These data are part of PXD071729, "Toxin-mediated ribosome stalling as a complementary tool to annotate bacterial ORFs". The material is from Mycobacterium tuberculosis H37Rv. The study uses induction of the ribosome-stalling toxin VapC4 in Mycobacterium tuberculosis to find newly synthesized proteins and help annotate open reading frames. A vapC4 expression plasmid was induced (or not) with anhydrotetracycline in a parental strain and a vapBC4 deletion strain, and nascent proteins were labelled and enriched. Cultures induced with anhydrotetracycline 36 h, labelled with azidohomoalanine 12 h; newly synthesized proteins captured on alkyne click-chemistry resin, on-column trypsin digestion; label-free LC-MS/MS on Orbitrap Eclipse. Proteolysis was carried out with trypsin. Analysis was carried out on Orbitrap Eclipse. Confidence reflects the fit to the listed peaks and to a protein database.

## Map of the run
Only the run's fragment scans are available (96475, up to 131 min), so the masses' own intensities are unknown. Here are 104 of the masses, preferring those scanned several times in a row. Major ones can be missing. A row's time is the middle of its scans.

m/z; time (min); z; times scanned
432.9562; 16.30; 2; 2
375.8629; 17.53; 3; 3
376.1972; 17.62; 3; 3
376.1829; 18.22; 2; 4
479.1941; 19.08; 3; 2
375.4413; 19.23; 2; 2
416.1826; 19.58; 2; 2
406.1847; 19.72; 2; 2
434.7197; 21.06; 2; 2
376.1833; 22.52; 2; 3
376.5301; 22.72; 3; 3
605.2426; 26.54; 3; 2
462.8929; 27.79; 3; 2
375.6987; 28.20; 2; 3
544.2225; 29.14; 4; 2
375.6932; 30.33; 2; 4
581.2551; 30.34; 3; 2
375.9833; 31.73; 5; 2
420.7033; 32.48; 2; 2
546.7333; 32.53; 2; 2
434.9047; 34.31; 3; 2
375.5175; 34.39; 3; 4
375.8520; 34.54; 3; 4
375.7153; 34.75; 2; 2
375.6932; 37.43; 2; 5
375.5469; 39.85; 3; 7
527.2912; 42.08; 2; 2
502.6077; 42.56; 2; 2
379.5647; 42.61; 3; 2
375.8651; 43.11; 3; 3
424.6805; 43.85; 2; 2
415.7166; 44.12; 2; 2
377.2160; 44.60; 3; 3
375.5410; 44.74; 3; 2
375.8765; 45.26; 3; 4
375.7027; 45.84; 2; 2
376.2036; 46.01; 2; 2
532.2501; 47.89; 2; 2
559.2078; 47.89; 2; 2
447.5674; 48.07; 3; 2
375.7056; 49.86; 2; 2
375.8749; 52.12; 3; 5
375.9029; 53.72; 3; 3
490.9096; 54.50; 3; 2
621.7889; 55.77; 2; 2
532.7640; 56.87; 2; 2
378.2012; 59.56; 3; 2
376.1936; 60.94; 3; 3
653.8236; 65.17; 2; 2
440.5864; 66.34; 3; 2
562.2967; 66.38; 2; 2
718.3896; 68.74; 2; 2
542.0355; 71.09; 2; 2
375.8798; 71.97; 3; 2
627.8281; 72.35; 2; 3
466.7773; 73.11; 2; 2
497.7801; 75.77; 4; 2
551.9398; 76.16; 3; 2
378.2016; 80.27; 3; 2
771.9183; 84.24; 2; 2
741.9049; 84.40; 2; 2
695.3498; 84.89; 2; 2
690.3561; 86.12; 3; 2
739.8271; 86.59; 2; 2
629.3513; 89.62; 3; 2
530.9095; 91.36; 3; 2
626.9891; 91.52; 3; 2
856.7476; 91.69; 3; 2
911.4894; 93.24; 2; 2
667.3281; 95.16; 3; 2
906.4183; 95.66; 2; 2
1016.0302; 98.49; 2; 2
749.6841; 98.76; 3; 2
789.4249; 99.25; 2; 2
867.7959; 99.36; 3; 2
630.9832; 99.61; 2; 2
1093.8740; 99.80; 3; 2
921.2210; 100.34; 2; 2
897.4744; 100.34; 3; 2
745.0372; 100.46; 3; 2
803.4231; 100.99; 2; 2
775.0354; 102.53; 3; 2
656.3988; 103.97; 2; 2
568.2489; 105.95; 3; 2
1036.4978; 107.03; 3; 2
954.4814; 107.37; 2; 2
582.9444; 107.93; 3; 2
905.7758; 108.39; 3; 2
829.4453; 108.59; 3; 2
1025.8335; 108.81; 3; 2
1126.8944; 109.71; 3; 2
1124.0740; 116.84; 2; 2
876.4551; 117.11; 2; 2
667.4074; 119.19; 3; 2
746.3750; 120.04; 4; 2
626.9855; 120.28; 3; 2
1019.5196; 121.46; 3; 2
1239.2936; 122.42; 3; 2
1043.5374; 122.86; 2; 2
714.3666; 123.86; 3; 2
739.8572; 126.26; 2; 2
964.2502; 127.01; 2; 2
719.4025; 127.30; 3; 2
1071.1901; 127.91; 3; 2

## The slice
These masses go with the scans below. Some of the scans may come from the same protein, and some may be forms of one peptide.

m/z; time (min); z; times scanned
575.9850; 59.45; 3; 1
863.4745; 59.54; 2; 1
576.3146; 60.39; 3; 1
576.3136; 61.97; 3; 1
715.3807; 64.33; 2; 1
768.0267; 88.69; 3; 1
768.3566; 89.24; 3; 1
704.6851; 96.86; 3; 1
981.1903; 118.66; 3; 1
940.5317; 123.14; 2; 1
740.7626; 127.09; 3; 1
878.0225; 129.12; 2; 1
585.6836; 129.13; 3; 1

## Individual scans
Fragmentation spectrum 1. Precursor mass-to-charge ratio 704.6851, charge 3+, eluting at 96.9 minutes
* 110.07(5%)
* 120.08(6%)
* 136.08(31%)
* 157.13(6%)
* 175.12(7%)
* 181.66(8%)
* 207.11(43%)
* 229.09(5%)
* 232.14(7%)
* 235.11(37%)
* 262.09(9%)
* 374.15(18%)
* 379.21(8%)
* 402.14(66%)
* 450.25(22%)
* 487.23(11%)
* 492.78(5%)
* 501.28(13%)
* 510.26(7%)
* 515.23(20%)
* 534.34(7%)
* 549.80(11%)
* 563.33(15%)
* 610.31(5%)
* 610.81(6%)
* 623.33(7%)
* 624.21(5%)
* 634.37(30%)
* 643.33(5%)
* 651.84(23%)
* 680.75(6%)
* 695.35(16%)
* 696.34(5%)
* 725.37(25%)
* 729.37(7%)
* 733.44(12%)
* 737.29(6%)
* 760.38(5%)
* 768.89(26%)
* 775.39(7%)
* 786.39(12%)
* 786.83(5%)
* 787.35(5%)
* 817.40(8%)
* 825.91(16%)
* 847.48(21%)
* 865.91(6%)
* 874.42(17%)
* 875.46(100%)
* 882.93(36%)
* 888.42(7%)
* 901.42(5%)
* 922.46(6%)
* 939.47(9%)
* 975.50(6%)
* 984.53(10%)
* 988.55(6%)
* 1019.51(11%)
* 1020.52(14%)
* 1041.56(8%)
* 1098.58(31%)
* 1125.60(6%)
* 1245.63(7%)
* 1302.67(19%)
ID: YAINNSFGFGGHNVAIAFGR
Est. probability: 0.99
Runners-up: nothing close
Assignments:
m/z 207.11: a2
m/z 235.11: b2
m/z 882.93: y17++
m/z 1098.58: y11
m/z 136.08: immonium Y
m/z 634.37: y6
m/z 768.89: y15++
m/z 725.37: y14++
m/z 651.84: y13++
m/z 450.25: y4
m/z 847.48: y8
m/z 1302.67: y13
m/z 874.42: y17-NH3++
m/z 825.91: y16++
m/z 563.33: y5
m/z 733.44: y7
m/z 549.80: y11++
m/z 984.53: y9
m/z 939.47: y18++
m/z 379.21: y3
m/z 1041.56: y10
m/z 817.40: y16-NH3++
m/z 175.12: y1
m/z 623.33: y12++
m/z 232.14: y2
m/z 120.08: immonium F
m/z 760.38: y15-NH3++
m/z 110.07: immonium H
m/z 643.33: y13-NH3++
m/z 229.09: int NN
m/z 492.78: y9++

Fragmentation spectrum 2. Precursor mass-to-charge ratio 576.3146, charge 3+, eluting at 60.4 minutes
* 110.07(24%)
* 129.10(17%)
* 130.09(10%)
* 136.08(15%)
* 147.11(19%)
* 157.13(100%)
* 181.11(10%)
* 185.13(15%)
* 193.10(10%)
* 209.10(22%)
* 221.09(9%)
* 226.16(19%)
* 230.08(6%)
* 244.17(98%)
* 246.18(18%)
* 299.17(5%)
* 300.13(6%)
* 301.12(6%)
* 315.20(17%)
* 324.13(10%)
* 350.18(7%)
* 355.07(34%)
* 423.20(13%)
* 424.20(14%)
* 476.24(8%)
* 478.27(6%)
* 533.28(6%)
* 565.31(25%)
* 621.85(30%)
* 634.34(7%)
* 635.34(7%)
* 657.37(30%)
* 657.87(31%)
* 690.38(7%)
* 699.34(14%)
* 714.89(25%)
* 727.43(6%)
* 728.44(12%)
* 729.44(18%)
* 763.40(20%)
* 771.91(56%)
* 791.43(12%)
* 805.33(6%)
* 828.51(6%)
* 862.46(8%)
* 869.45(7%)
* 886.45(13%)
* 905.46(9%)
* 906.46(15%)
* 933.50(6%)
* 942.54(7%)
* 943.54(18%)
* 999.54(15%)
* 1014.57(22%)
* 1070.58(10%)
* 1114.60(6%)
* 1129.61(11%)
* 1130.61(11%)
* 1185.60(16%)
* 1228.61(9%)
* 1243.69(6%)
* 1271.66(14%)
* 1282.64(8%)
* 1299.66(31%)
ID: AINN(deam)ALGGNRPAVYAPK
Est. probability: 0.98
Runners-up: nothing close
Assignments:
m/z 157.13: a2
m/z 244.17: y2
m/z 771.91: y15++
m/z 657.87: y13++ isotope
m/z 657.37: y13++
m/z 621.85: y12++
m/z 565.31: y11++
m/z 714.89: y14++
m/z 763.40: y15-NH3++
m/z 147.11: y1
m/z 226.16: y2-H2O
m/z 315.20: y3
m/z 129.10: y1-H2O
m/z 185.13: b2
m/z 136.08: immonium Y
m/z 1130.61: y11 isotope
m/z 1129.61: y11
m/z 130.09: y1-NH3
m/z 230.08: int NN(deam)
m/z 478.27: y4
m/z 301.12: int NN(deam)A
m/z 299.17: b3

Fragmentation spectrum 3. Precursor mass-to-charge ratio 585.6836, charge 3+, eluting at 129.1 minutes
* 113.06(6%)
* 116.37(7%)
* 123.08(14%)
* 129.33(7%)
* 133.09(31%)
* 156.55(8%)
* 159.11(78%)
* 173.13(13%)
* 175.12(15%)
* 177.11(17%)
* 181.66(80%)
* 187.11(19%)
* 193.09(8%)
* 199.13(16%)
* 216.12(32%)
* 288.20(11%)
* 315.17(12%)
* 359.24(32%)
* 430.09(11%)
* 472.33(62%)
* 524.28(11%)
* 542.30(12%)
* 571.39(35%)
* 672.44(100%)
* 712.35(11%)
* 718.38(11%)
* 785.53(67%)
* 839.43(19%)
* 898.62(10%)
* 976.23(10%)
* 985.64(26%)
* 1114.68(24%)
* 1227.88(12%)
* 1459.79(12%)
ID: SVGAVGAVESILTVLALR
Est. probability: 0.99
Runners-up: nothing close
Assignments:
m/z 672.44: y6
m/z 159.11: a2
m/z 785.53: y7
m/z 472.33: y4
m/z 571.39: y5
m/z 359.24: y3
m/z 985.64: y9
m/z 1114.68: y10
m/z 839.43: b10-H2O
m/z 187.11: b2
m/z 175.12: y1
m/z 315.17: b4
m/z 288.20: y2
m/z 524.28: b7-H2O
m/z 898.62: y8

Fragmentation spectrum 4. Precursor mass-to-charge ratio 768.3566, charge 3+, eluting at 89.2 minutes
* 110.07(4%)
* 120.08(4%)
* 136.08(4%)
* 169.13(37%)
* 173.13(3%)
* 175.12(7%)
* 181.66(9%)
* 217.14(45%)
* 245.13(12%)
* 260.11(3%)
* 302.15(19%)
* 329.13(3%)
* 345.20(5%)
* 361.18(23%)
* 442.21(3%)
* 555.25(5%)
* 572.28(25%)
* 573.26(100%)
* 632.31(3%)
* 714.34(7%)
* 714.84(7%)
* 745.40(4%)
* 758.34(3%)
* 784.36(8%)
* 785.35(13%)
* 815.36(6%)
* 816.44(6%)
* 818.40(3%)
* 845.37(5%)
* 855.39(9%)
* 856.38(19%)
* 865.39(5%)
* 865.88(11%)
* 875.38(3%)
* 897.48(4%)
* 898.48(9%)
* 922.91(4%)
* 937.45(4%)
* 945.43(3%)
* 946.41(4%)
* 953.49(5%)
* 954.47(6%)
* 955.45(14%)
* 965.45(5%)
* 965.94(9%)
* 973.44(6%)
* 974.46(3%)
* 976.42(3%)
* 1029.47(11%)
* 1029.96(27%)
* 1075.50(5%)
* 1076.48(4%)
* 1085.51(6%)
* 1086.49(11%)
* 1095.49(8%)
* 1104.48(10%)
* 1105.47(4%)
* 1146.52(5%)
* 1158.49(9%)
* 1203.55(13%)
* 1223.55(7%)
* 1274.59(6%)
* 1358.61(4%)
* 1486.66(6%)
ID: IMGASITSDGFHMVAPDPN(deam)GER
Est. probability: 0.98
Runners-up: nothing close
Assignments:
m/z 573.26: y5
m/z 217.14: a2
m/z 1029.96: y20++
m/z 361.18: y3
m/z 302.15: b3
m/z 856.38: y8
m/z 955.45: y9
m/z 785.35: y7
m/z 245.13: b2
m/z 865.88: y16++
m/z 1086.49: y10
m/z 965.94: y18++
m/z 1095.49: y21++
m/z 175.12: y1
m/z 1223.55: y11
m/z 815.36: y15++
m/z 555.25: y5-H2O
m/z 120.08: immonium F
m/z 110.07: immonium H
m/z 260.11: int MGA
m/z 442.21: b5-H2O

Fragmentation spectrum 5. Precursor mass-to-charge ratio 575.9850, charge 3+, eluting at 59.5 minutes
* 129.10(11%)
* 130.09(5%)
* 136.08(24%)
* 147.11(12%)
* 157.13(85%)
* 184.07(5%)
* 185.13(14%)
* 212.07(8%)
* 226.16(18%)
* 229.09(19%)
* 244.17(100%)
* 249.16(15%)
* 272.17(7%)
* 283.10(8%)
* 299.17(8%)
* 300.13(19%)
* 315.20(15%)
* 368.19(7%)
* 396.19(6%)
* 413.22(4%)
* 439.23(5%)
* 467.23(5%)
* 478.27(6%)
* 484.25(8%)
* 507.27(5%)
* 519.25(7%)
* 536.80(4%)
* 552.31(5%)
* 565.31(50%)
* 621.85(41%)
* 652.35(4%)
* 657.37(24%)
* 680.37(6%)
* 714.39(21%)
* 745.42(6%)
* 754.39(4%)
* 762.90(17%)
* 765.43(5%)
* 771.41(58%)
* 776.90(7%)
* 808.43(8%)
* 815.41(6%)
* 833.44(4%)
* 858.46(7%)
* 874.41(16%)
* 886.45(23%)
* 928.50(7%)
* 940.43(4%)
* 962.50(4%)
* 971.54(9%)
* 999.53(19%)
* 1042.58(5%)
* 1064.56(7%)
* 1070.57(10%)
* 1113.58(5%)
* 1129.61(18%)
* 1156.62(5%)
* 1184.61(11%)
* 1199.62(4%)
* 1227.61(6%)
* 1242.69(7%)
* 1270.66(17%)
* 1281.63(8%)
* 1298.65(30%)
Against scan 2, this peptide measures about 0.99 Da lighter. Recurring here: that scan's y1, y2, y3, y4, y11, y11++, y12++ and y13++. Moved by the same mass, divided by the ion's charge: that scan's y14++ to 714.39, y15++ to 771.41.
ID: AINNALGGNRPAVYAPK
Est. probability: 0.99
Runners-up: nothing close
Assignments:
m/z 244.17: y2
m/z 157.13: a2
m/z 771.41: y15++
m/z 565.31: y11++
m/z 621.85: y12++
m/z 136.08: immonium Y
m/z 657.37: y13++
m/z 714.39: y14++
m/z 300.13: int NNA
m/z 229.09: int NN
m/z 1129.61: y11
m/z 226.16: y2-H2O
m/z 762.90: y15-NH3++
m/z 315.20: y3
m/z 185.13: b2
m/z 147.11: y1
m/z 129.10: y1-H2O
m/z 484.25: b5
m/z 299.17: b3
m/z 1242.69: y12
m/z 478.27: y4
m/z 396.19: b4-NH3
m/z 745.42: y7
m/z 467.23: b5-NH3
m/z 130.09: y1-NH3
m/z 413.22: b4
m/z 536.80: y10++

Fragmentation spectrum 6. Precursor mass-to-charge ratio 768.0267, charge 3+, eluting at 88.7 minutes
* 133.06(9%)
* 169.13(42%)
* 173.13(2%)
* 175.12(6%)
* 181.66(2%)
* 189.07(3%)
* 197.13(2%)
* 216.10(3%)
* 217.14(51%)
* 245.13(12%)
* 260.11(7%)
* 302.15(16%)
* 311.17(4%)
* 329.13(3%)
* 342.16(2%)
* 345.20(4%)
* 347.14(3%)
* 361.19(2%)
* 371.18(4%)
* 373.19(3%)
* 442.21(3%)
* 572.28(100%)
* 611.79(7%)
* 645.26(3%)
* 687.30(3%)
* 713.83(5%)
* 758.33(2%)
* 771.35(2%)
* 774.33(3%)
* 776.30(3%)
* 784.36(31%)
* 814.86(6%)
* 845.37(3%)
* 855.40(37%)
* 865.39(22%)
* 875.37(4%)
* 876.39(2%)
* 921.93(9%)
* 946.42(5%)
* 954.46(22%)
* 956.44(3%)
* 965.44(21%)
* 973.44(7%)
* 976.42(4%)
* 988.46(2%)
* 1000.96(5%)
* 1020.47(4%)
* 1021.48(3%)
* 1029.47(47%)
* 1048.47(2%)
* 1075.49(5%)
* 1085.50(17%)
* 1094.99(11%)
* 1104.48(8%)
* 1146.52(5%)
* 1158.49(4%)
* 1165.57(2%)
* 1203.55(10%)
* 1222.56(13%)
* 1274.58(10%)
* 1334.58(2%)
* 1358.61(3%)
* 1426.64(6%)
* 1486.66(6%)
Against scan 4, the neutral mass is about 0.99 Da lighter. Shared peaks include that scan's b2, b3, y1 and y3. Shifted by that mass: that scan's y5 to 572.28, y7 to 784.36, y8 to 855.40, y9 to 954.46, y10 to 1085.50.
ID: IMGASITSDGFHMVAPDPNGER
Est. probability: 0.99
Runners-up: nothing close
Assignments:
m/z 572.28: y5
m/z 217.14: a2
m/z 1029.47: y20++
m/z 855.40: y8
m/z 784.36: y7
m/z 865.39: y16++
m/z 954.46: y9
m/z 965.44: y18++
m/z 1085.50: y10
m/z 302.15: b3
m/z 1222.56: y11
m/z 245.13: b2
m/z 1094.99: y21++
m/z 921.93: y17++
m/z 611.79: y11++
m/z 260.11: int MGA
m/z 814.86: y15++
m/z 1426.64: y13
m/z 175.12: y1
m/z 713.83: y13++
m/z 1000.96: y19++
m/z 1020.47: y20-H2O++
m/z 345.20: a4
m/z 956.44: y18-H2O++
m/z 442.21: b5-H2O
m/z 373.19: b4
m/z 216.10: int GAS
m/z 347.14: int MGAS
m/z 687.30: y6
m/z 189.07: int MG
m/z 771.35: y14++
m/z 342.16: int GFH
m/z 361.19: y3

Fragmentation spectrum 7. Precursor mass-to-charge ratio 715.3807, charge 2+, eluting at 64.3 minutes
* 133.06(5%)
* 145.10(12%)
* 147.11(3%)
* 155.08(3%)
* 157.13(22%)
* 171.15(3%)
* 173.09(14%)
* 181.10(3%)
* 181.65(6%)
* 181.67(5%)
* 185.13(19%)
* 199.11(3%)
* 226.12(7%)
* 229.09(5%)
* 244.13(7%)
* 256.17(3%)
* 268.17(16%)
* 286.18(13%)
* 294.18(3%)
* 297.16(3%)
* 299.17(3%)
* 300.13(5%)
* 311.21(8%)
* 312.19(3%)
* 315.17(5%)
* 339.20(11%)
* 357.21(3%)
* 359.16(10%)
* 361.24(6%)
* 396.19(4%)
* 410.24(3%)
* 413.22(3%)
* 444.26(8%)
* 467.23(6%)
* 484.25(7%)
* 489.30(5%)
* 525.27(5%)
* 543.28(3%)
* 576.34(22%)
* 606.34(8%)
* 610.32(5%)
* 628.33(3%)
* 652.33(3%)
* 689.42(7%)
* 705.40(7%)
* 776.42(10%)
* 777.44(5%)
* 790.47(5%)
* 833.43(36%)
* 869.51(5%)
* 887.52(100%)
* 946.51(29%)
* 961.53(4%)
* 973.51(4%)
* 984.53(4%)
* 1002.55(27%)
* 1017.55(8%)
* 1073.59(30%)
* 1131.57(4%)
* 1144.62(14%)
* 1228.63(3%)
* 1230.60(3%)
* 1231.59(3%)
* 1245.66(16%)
Against scan 5, this peptide measures about 296.19 Da lighter. Shared peaks include scan 5's b2, b3, b4 and b5. Shifted by that mass: scan 5's y11 to 833.43 (y8 here), y12 to 946.51 (y9 here).
ID: AINNALGGNRPAVY
Est. probability: 0.80
Runners-up: nothing close
Assignments:
m/z 833.43: y8
m/z 946.51: y9
m/z 157.13: a2
m/z 185.13: b2
m/z 268.17: int PAV
m/z 1017.55: y10
m/z 484.25: b5
m/z 467.23: b5-NH3
m/z 300.13: int NNA
m/z 229.09: int GGN
m/z 396.19: b4-NH3
m/z 299.17: b3
m/z 413.22: b4

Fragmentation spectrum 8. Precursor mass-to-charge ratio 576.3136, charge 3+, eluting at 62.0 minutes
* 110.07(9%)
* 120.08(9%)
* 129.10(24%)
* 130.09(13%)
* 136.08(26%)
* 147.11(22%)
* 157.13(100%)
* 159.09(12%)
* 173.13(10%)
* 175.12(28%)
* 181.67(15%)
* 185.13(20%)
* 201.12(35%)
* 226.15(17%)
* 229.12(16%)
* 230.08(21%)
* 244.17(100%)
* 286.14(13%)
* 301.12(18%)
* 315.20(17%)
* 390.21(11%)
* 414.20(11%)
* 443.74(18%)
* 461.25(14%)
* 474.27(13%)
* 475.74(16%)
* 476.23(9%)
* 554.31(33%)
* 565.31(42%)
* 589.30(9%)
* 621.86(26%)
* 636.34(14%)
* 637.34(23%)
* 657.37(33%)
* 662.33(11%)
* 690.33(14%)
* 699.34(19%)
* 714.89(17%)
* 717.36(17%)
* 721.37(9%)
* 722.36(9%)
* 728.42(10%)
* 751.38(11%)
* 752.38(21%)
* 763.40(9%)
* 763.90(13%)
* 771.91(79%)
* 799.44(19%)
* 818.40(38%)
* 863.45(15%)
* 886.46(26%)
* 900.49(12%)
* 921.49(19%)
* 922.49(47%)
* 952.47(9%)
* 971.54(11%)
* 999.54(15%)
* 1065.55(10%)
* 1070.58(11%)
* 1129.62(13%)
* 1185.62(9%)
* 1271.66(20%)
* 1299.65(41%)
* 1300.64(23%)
Same precursor as scan 2, but 2 min later. Recurring here: that scan's y2, y3, y11, y11++, y12++, y13++, y14++ and y15++.
ID: AINN(deam)ALGGNRPAVYAPK
Est. probability: 0.95
Runners-up: nothing close
Assignments:
m/z 244.17: y2
m/z 157.13: a2
m/z 771.91: y15++
m/z 565.31: y11++
m/z 657.37: y13++
m/z 621.86: y12++
m/z 136.08: immonium Y
m/z 129.10: y1-H2O
m/z 637.34: b7-H2O
m/z 147.11: y1
m/z 230.08: int NN(deam)
m/z 185.13: b2
m/z 301.12: int NN(deam)A
m/z 714.89: y14++
m/z 226.15: y2-H2O
m/z 315.20: y3
m/z 130.09: y1-NH3
m/z 1129.62: y11
m/z 763.90: y15-NH3++ isotope
m/z 414.20: b4
m/z 763.40: y15-NH3++

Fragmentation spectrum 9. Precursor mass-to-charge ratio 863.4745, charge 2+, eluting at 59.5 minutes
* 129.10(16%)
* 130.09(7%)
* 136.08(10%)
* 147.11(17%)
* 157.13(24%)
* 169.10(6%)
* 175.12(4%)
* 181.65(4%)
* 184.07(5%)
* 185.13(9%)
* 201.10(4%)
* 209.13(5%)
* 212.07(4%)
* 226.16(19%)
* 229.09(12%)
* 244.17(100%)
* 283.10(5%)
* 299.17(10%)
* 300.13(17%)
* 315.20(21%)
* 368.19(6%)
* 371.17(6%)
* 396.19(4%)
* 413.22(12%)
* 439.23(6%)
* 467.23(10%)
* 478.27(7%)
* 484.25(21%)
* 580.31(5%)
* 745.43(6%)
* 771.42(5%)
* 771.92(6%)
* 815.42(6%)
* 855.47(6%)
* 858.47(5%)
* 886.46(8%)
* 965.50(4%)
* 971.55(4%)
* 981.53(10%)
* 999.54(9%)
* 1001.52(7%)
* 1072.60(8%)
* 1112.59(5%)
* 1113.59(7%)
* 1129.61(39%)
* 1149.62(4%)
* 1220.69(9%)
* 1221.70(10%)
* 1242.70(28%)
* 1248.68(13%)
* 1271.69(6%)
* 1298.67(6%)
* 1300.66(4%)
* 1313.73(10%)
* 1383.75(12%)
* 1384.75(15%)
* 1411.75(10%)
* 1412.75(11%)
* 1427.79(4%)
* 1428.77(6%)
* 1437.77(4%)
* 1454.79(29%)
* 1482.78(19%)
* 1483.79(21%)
The same neutral mass as scan 5, at another charge and at about the same time. Recurring here: scan 5's y1, y2, y3, y4, y7, y11, y12 and y15++.
ID: AINNALGGNRPAVYAPK
Est. probability: 0.99
Runners-up: nothing close
Assignments:
m/z 244.17: y2
m/z 1129.61: y11
m/z 1454.79: a15
m/z 1242.70: y12
m/z 157.13: a2
m/z 484.25: b5
m/z 1483.79: b15 isotope
m/z 315.20: y3
m/z 1482.78: b15
m/z 226.16: y2-H2O
m/z 147.11: y1
m/z 300.13: int NNA
m/z 129.10: y1-H2O
m/z 1384.75: a14 isotope
m/z 1248.68: b13
m/z 229.09: int NN
m/z 1383.75: a14
m/z 413.22: b4
m/z 1412.75: b14 isotope
m/z 467.23: b5-NH3
m/z 981.53: b10
m/z 299.17: b3
m/z 1313.73: y13
m/z 1221.70: a13 isotope
m/z 136.08: immonium Y
m/z 1411.75: b14
m/z 185.13: b2
m/z 1220.69: a13
m/z 1072.60: y10
m/z 1113.59: y11-NH3 isotope
m/z 130.09: y1-NH3
m/z 478.27: y4
m/z 771.92: y15++ isotope
m/z 169.10: int PA
m/z 745.43: y7
m/z 1112.59: y11-NH3
m/z 771.42: y15++
m/z 580.31: b6-NH3
m/z 396.19: b4-NH3
m/z 201.10: int NN-CO
m/z 1427.79: y14
m/z 1149.62: b12

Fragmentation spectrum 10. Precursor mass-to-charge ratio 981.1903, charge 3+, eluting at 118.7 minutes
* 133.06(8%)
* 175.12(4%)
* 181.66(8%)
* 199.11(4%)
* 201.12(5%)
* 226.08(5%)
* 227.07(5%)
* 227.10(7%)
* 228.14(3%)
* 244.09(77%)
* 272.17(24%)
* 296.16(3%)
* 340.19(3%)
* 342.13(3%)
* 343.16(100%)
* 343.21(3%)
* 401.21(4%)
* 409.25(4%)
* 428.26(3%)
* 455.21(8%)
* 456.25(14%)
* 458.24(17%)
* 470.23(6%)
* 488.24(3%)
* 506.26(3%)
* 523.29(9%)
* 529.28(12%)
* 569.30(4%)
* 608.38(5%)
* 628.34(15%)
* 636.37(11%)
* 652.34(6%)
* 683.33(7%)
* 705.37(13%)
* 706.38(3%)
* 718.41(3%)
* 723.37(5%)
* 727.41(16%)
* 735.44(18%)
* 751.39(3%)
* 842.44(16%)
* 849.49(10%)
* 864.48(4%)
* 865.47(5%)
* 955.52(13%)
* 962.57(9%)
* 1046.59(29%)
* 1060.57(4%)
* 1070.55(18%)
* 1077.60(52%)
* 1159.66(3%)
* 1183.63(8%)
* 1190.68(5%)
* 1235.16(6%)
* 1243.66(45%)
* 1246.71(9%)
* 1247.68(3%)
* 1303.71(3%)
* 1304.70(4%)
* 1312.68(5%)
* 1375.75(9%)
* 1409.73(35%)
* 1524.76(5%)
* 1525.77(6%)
ID: DQVIPPTLNLVNLDPEIDLDVVAGEPR
Est. probability: 0.85
Runners-up: DQVIPPTLNVLNLDPEIDLDVVAGEPR [0.10]
The peaks leave doubt about the order of one residue pair.
Assignments for the first candidate:
m/z 343.16: b3
m/z 244.09: b2
m/z 1243.66: y23++
m/z 1409.73: y13
m/z 272.17: y2
m/z 1070.55: y10
m/z 458.24: y4
m/z 727.41: y7
m/z 842.44: y8
m/z 628.34: y6
m/z 456.25: b4
m/z 705.37: y13++
m/z 955.52: y9
m/z 529.28: y5
m/z 636.37: int PPTLNL
m/z 523.29: int PPTLN
m/z 455.21: int LDPE
m/z 1183.63: y11
m/z 227.10: int PE
m/z 683.33: int PEIDLD
m/z 1525.77: y14 isotope
m/z 1235.16: y23-NH3++
m/z 227.07: b2-NH3
m/z 226.08: b2-H2O
m/z 1190.68: b11
m/z 1524.76: y14
m/z 1312.68: y12
m/z 175.12: y1
m/z 864.48: b8
m/z 409.25: int IPPT
m/z 199.11: int PT
m/z 401.21: y3
m/z 751.39: b7
m/z 296.16: int PPT
m/z 340.19: int PEI
m/z 228.14: int QV
m/z 342.13: int DPE

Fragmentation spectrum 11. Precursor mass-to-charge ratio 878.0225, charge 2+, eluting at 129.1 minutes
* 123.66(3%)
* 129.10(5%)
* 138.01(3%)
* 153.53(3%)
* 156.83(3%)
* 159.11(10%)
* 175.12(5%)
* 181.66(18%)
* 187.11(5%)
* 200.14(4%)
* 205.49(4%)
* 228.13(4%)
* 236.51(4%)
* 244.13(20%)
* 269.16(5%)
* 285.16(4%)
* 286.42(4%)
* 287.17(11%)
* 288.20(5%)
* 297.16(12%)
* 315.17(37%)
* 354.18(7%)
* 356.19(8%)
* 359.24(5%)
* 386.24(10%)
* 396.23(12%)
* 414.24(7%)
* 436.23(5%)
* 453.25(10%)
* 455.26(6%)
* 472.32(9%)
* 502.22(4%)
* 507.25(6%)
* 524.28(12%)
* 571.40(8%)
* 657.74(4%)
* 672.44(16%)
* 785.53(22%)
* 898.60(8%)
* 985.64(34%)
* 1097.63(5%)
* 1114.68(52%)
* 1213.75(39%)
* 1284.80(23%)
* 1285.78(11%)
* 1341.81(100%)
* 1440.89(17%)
Same neutral mass as scan 3, at another charge and at about the same time. The peaks in common include that scan's y3, y4, y5, y6, y7, y8, y9 and y10.
ID: SVGAVGAVESILTVLALR
Est. probability: 0.99
Runners-up: nothing close
Assignments:
m/z 1341.81: y13
m/z 1114.68: y10
m/z 1213.75: y11
m/z 315.17: b4
m/z 985.64: y9
m/z 1284.80: y12
m/z 785.53: y7
m/z 244.13: b3
m/z 1440.89: y14
m/z 672.44: y6
m/z 396.23: b5-H2O
m/z 524.28: b7-H2O
m/z 297.16: b4-H2O
m/z 287.17: a4
m/z 453.25: b6-H2O
m/z 159.11: a2
m/z 386.24: a5
m/z 472.32: y4
m/z 898.60: y8
m/z 571.40: y5
m/z 414.24: b5
m/z 359.24: y3
m/z 175.12: y1
m/z 288.20: y2
m/z 187.11: b2
m/z 228.13: int VGA
m/z 285.16: int GAVG

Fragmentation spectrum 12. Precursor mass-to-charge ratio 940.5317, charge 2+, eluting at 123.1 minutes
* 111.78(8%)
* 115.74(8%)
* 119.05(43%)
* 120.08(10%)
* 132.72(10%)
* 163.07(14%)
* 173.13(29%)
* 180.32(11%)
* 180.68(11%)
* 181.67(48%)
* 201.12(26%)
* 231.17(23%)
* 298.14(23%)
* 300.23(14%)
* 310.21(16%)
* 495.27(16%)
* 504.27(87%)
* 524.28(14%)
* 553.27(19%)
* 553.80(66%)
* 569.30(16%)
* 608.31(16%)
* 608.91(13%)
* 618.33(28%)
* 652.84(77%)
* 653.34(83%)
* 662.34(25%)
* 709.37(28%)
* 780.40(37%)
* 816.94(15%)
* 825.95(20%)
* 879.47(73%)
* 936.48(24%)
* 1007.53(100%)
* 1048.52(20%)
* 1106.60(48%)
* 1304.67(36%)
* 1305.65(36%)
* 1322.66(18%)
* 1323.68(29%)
ID: SALGHSVGAVGAVESILTVL
Est. probability: 0.99
Runners-up: nothing close
Assignments:
m/z 1007.53: b12
m/z 504.27: b12++
m/z 653.34: b15-H2O++ isotope
m/z 652.84: b15-H2O++
m/z 879.47: b10
m/z 553.80: b13++
m/z 1106.60: b13
m/z 780.40: b9
m/z 1304.67: b15-H2O
m/z 173.13: int SI-CO
m/z 709.37: b8
m/z 618.33: b14++
m/z 201.12: int SI
m/z 936.48: b11
m/z 231.17: y2
m/z 553.27: b6
m/z 1322.66: b15
m/z 495.27: b12-H2O++

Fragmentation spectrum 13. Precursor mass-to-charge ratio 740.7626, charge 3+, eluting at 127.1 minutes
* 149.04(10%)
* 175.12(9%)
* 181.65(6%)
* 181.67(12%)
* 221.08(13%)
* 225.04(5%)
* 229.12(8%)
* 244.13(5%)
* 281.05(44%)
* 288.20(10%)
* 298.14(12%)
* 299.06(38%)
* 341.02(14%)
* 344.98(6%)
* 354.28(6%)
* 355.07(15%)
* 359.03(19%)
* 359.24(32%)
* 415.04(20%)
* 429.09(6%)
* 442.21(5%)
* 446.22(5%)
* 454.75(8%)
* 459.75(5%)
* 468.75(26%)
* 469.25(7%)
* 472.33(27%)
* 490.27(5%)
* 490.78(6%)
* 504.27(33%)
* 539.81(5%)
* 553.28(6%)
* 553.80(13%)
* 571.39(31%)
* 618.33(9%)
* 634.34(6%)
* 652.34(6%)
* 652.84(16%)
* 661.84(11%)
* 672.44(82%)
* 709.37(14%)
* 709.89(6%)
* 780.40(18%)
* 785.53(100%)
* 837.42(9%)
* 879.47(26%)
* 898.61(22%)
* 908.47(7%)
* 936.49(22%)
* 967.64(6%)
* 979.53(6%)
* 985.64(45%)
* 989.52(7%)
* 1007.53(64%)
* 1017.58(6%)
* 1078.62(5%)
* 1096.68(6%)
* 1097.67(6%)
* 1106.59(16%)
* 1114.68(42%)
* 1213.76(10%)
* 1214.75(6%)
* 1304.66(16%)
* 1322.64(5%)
Compared with scan 12, this peptide measures about 340.22 Da heavier. Shared peaks include that scan's b9, b10, b11, b12, b12++, b13, b13++ and b14++. Moved by the same mass: scan 12's y2 to 571.39 (y5 here).
ID: SALGHSVGAVGAVESILTVLALR
Est. probability: 0.99
Runners-up: nothing close
Assignments:
m/z 785.53: y7
m/z 672.44: y6
m/z 1007.53: b12
m/z 985.64: y9
m/z 1114.68: y10
m/z 504.27: b12++
m/z 359.24: y3
m/z 571.39: y5
m/z 472.33: y4
m/z 879.47: b10
m/z 468.75: b11++
m/z 898.61: y8
m/z 936.49: b11
m/z 780.40: b9
m/z 652.84: b15-H2O++
m/z 1304.66: b15-H2O
m/z 1106.59: b13
m/z 553.80: b13++
m/z 661.84: b15++
m/z 288.20: y2
m/z 1213.76: y11
m/z 618.33: b14++
m/z 175.12: y1
m/z 229.12: int VE
m/z 989.52: b12-H2O
m/z 979.53: a12
m/z 634.34: b7-H2O
m/z 553.28: b6
m/z 1097.67: y10-NH3
m/z 1096.68: y10-H2O
m/z 967.64: y9-H2O
m/z 652.34: b7
m/z 244.13: int SVG
m/z 459.75: b11-H2O++

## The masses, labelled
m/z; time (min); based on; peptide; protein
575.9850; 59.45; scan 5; AINNALGGNRPAVYAPK; kasB
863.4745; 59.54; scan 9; AINNALGGNRPAVYAPK; kasB
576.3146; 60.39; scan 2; AINN(deam)ALGGNRPAVYAPK; kasB
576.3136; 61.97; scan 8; AINN(deam)ALGGNRPAVYAPK; kasB
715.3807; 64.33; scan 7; AINNALGGNRPAVY (uncertain); kasB, if the peptide is right
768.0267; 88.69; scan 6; IMGASITSDGFHMVAPDPNGER; kasB
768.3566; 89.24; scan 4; IMGASITSDGFHMVAPDPN(deam)GER; kasB
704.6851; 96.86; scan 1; YAINNSFGFGGHNVAIAFGR; kasB
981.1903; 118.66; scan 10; DQVIPPTLNLVNLDPEIDLDVVAGEPR; kasB
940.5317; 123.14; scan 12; SALGHSVGAVGAVESILTVL; kasB
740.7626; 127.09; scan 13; SALGHSVGAVGAVESILTVLALR; kasB
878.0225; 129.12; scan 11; SVGAVGAVESILTVLALR; kasB
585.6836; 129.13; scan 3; SVGAVGAVESILTVLALR; kasB

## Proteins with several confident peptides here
- Scans 1, 2, 3, 4, 5, 6, 8, 9, 10, 11, 12 and 13: 7 peptides of 3-oxoacyl-[acyl-carrier-protein] synthase 2 (kasB, P9WQD7). These scans cover residues 265-286, 325-391 and 397-416 of its 417 residues. Scan 7 may belong here too.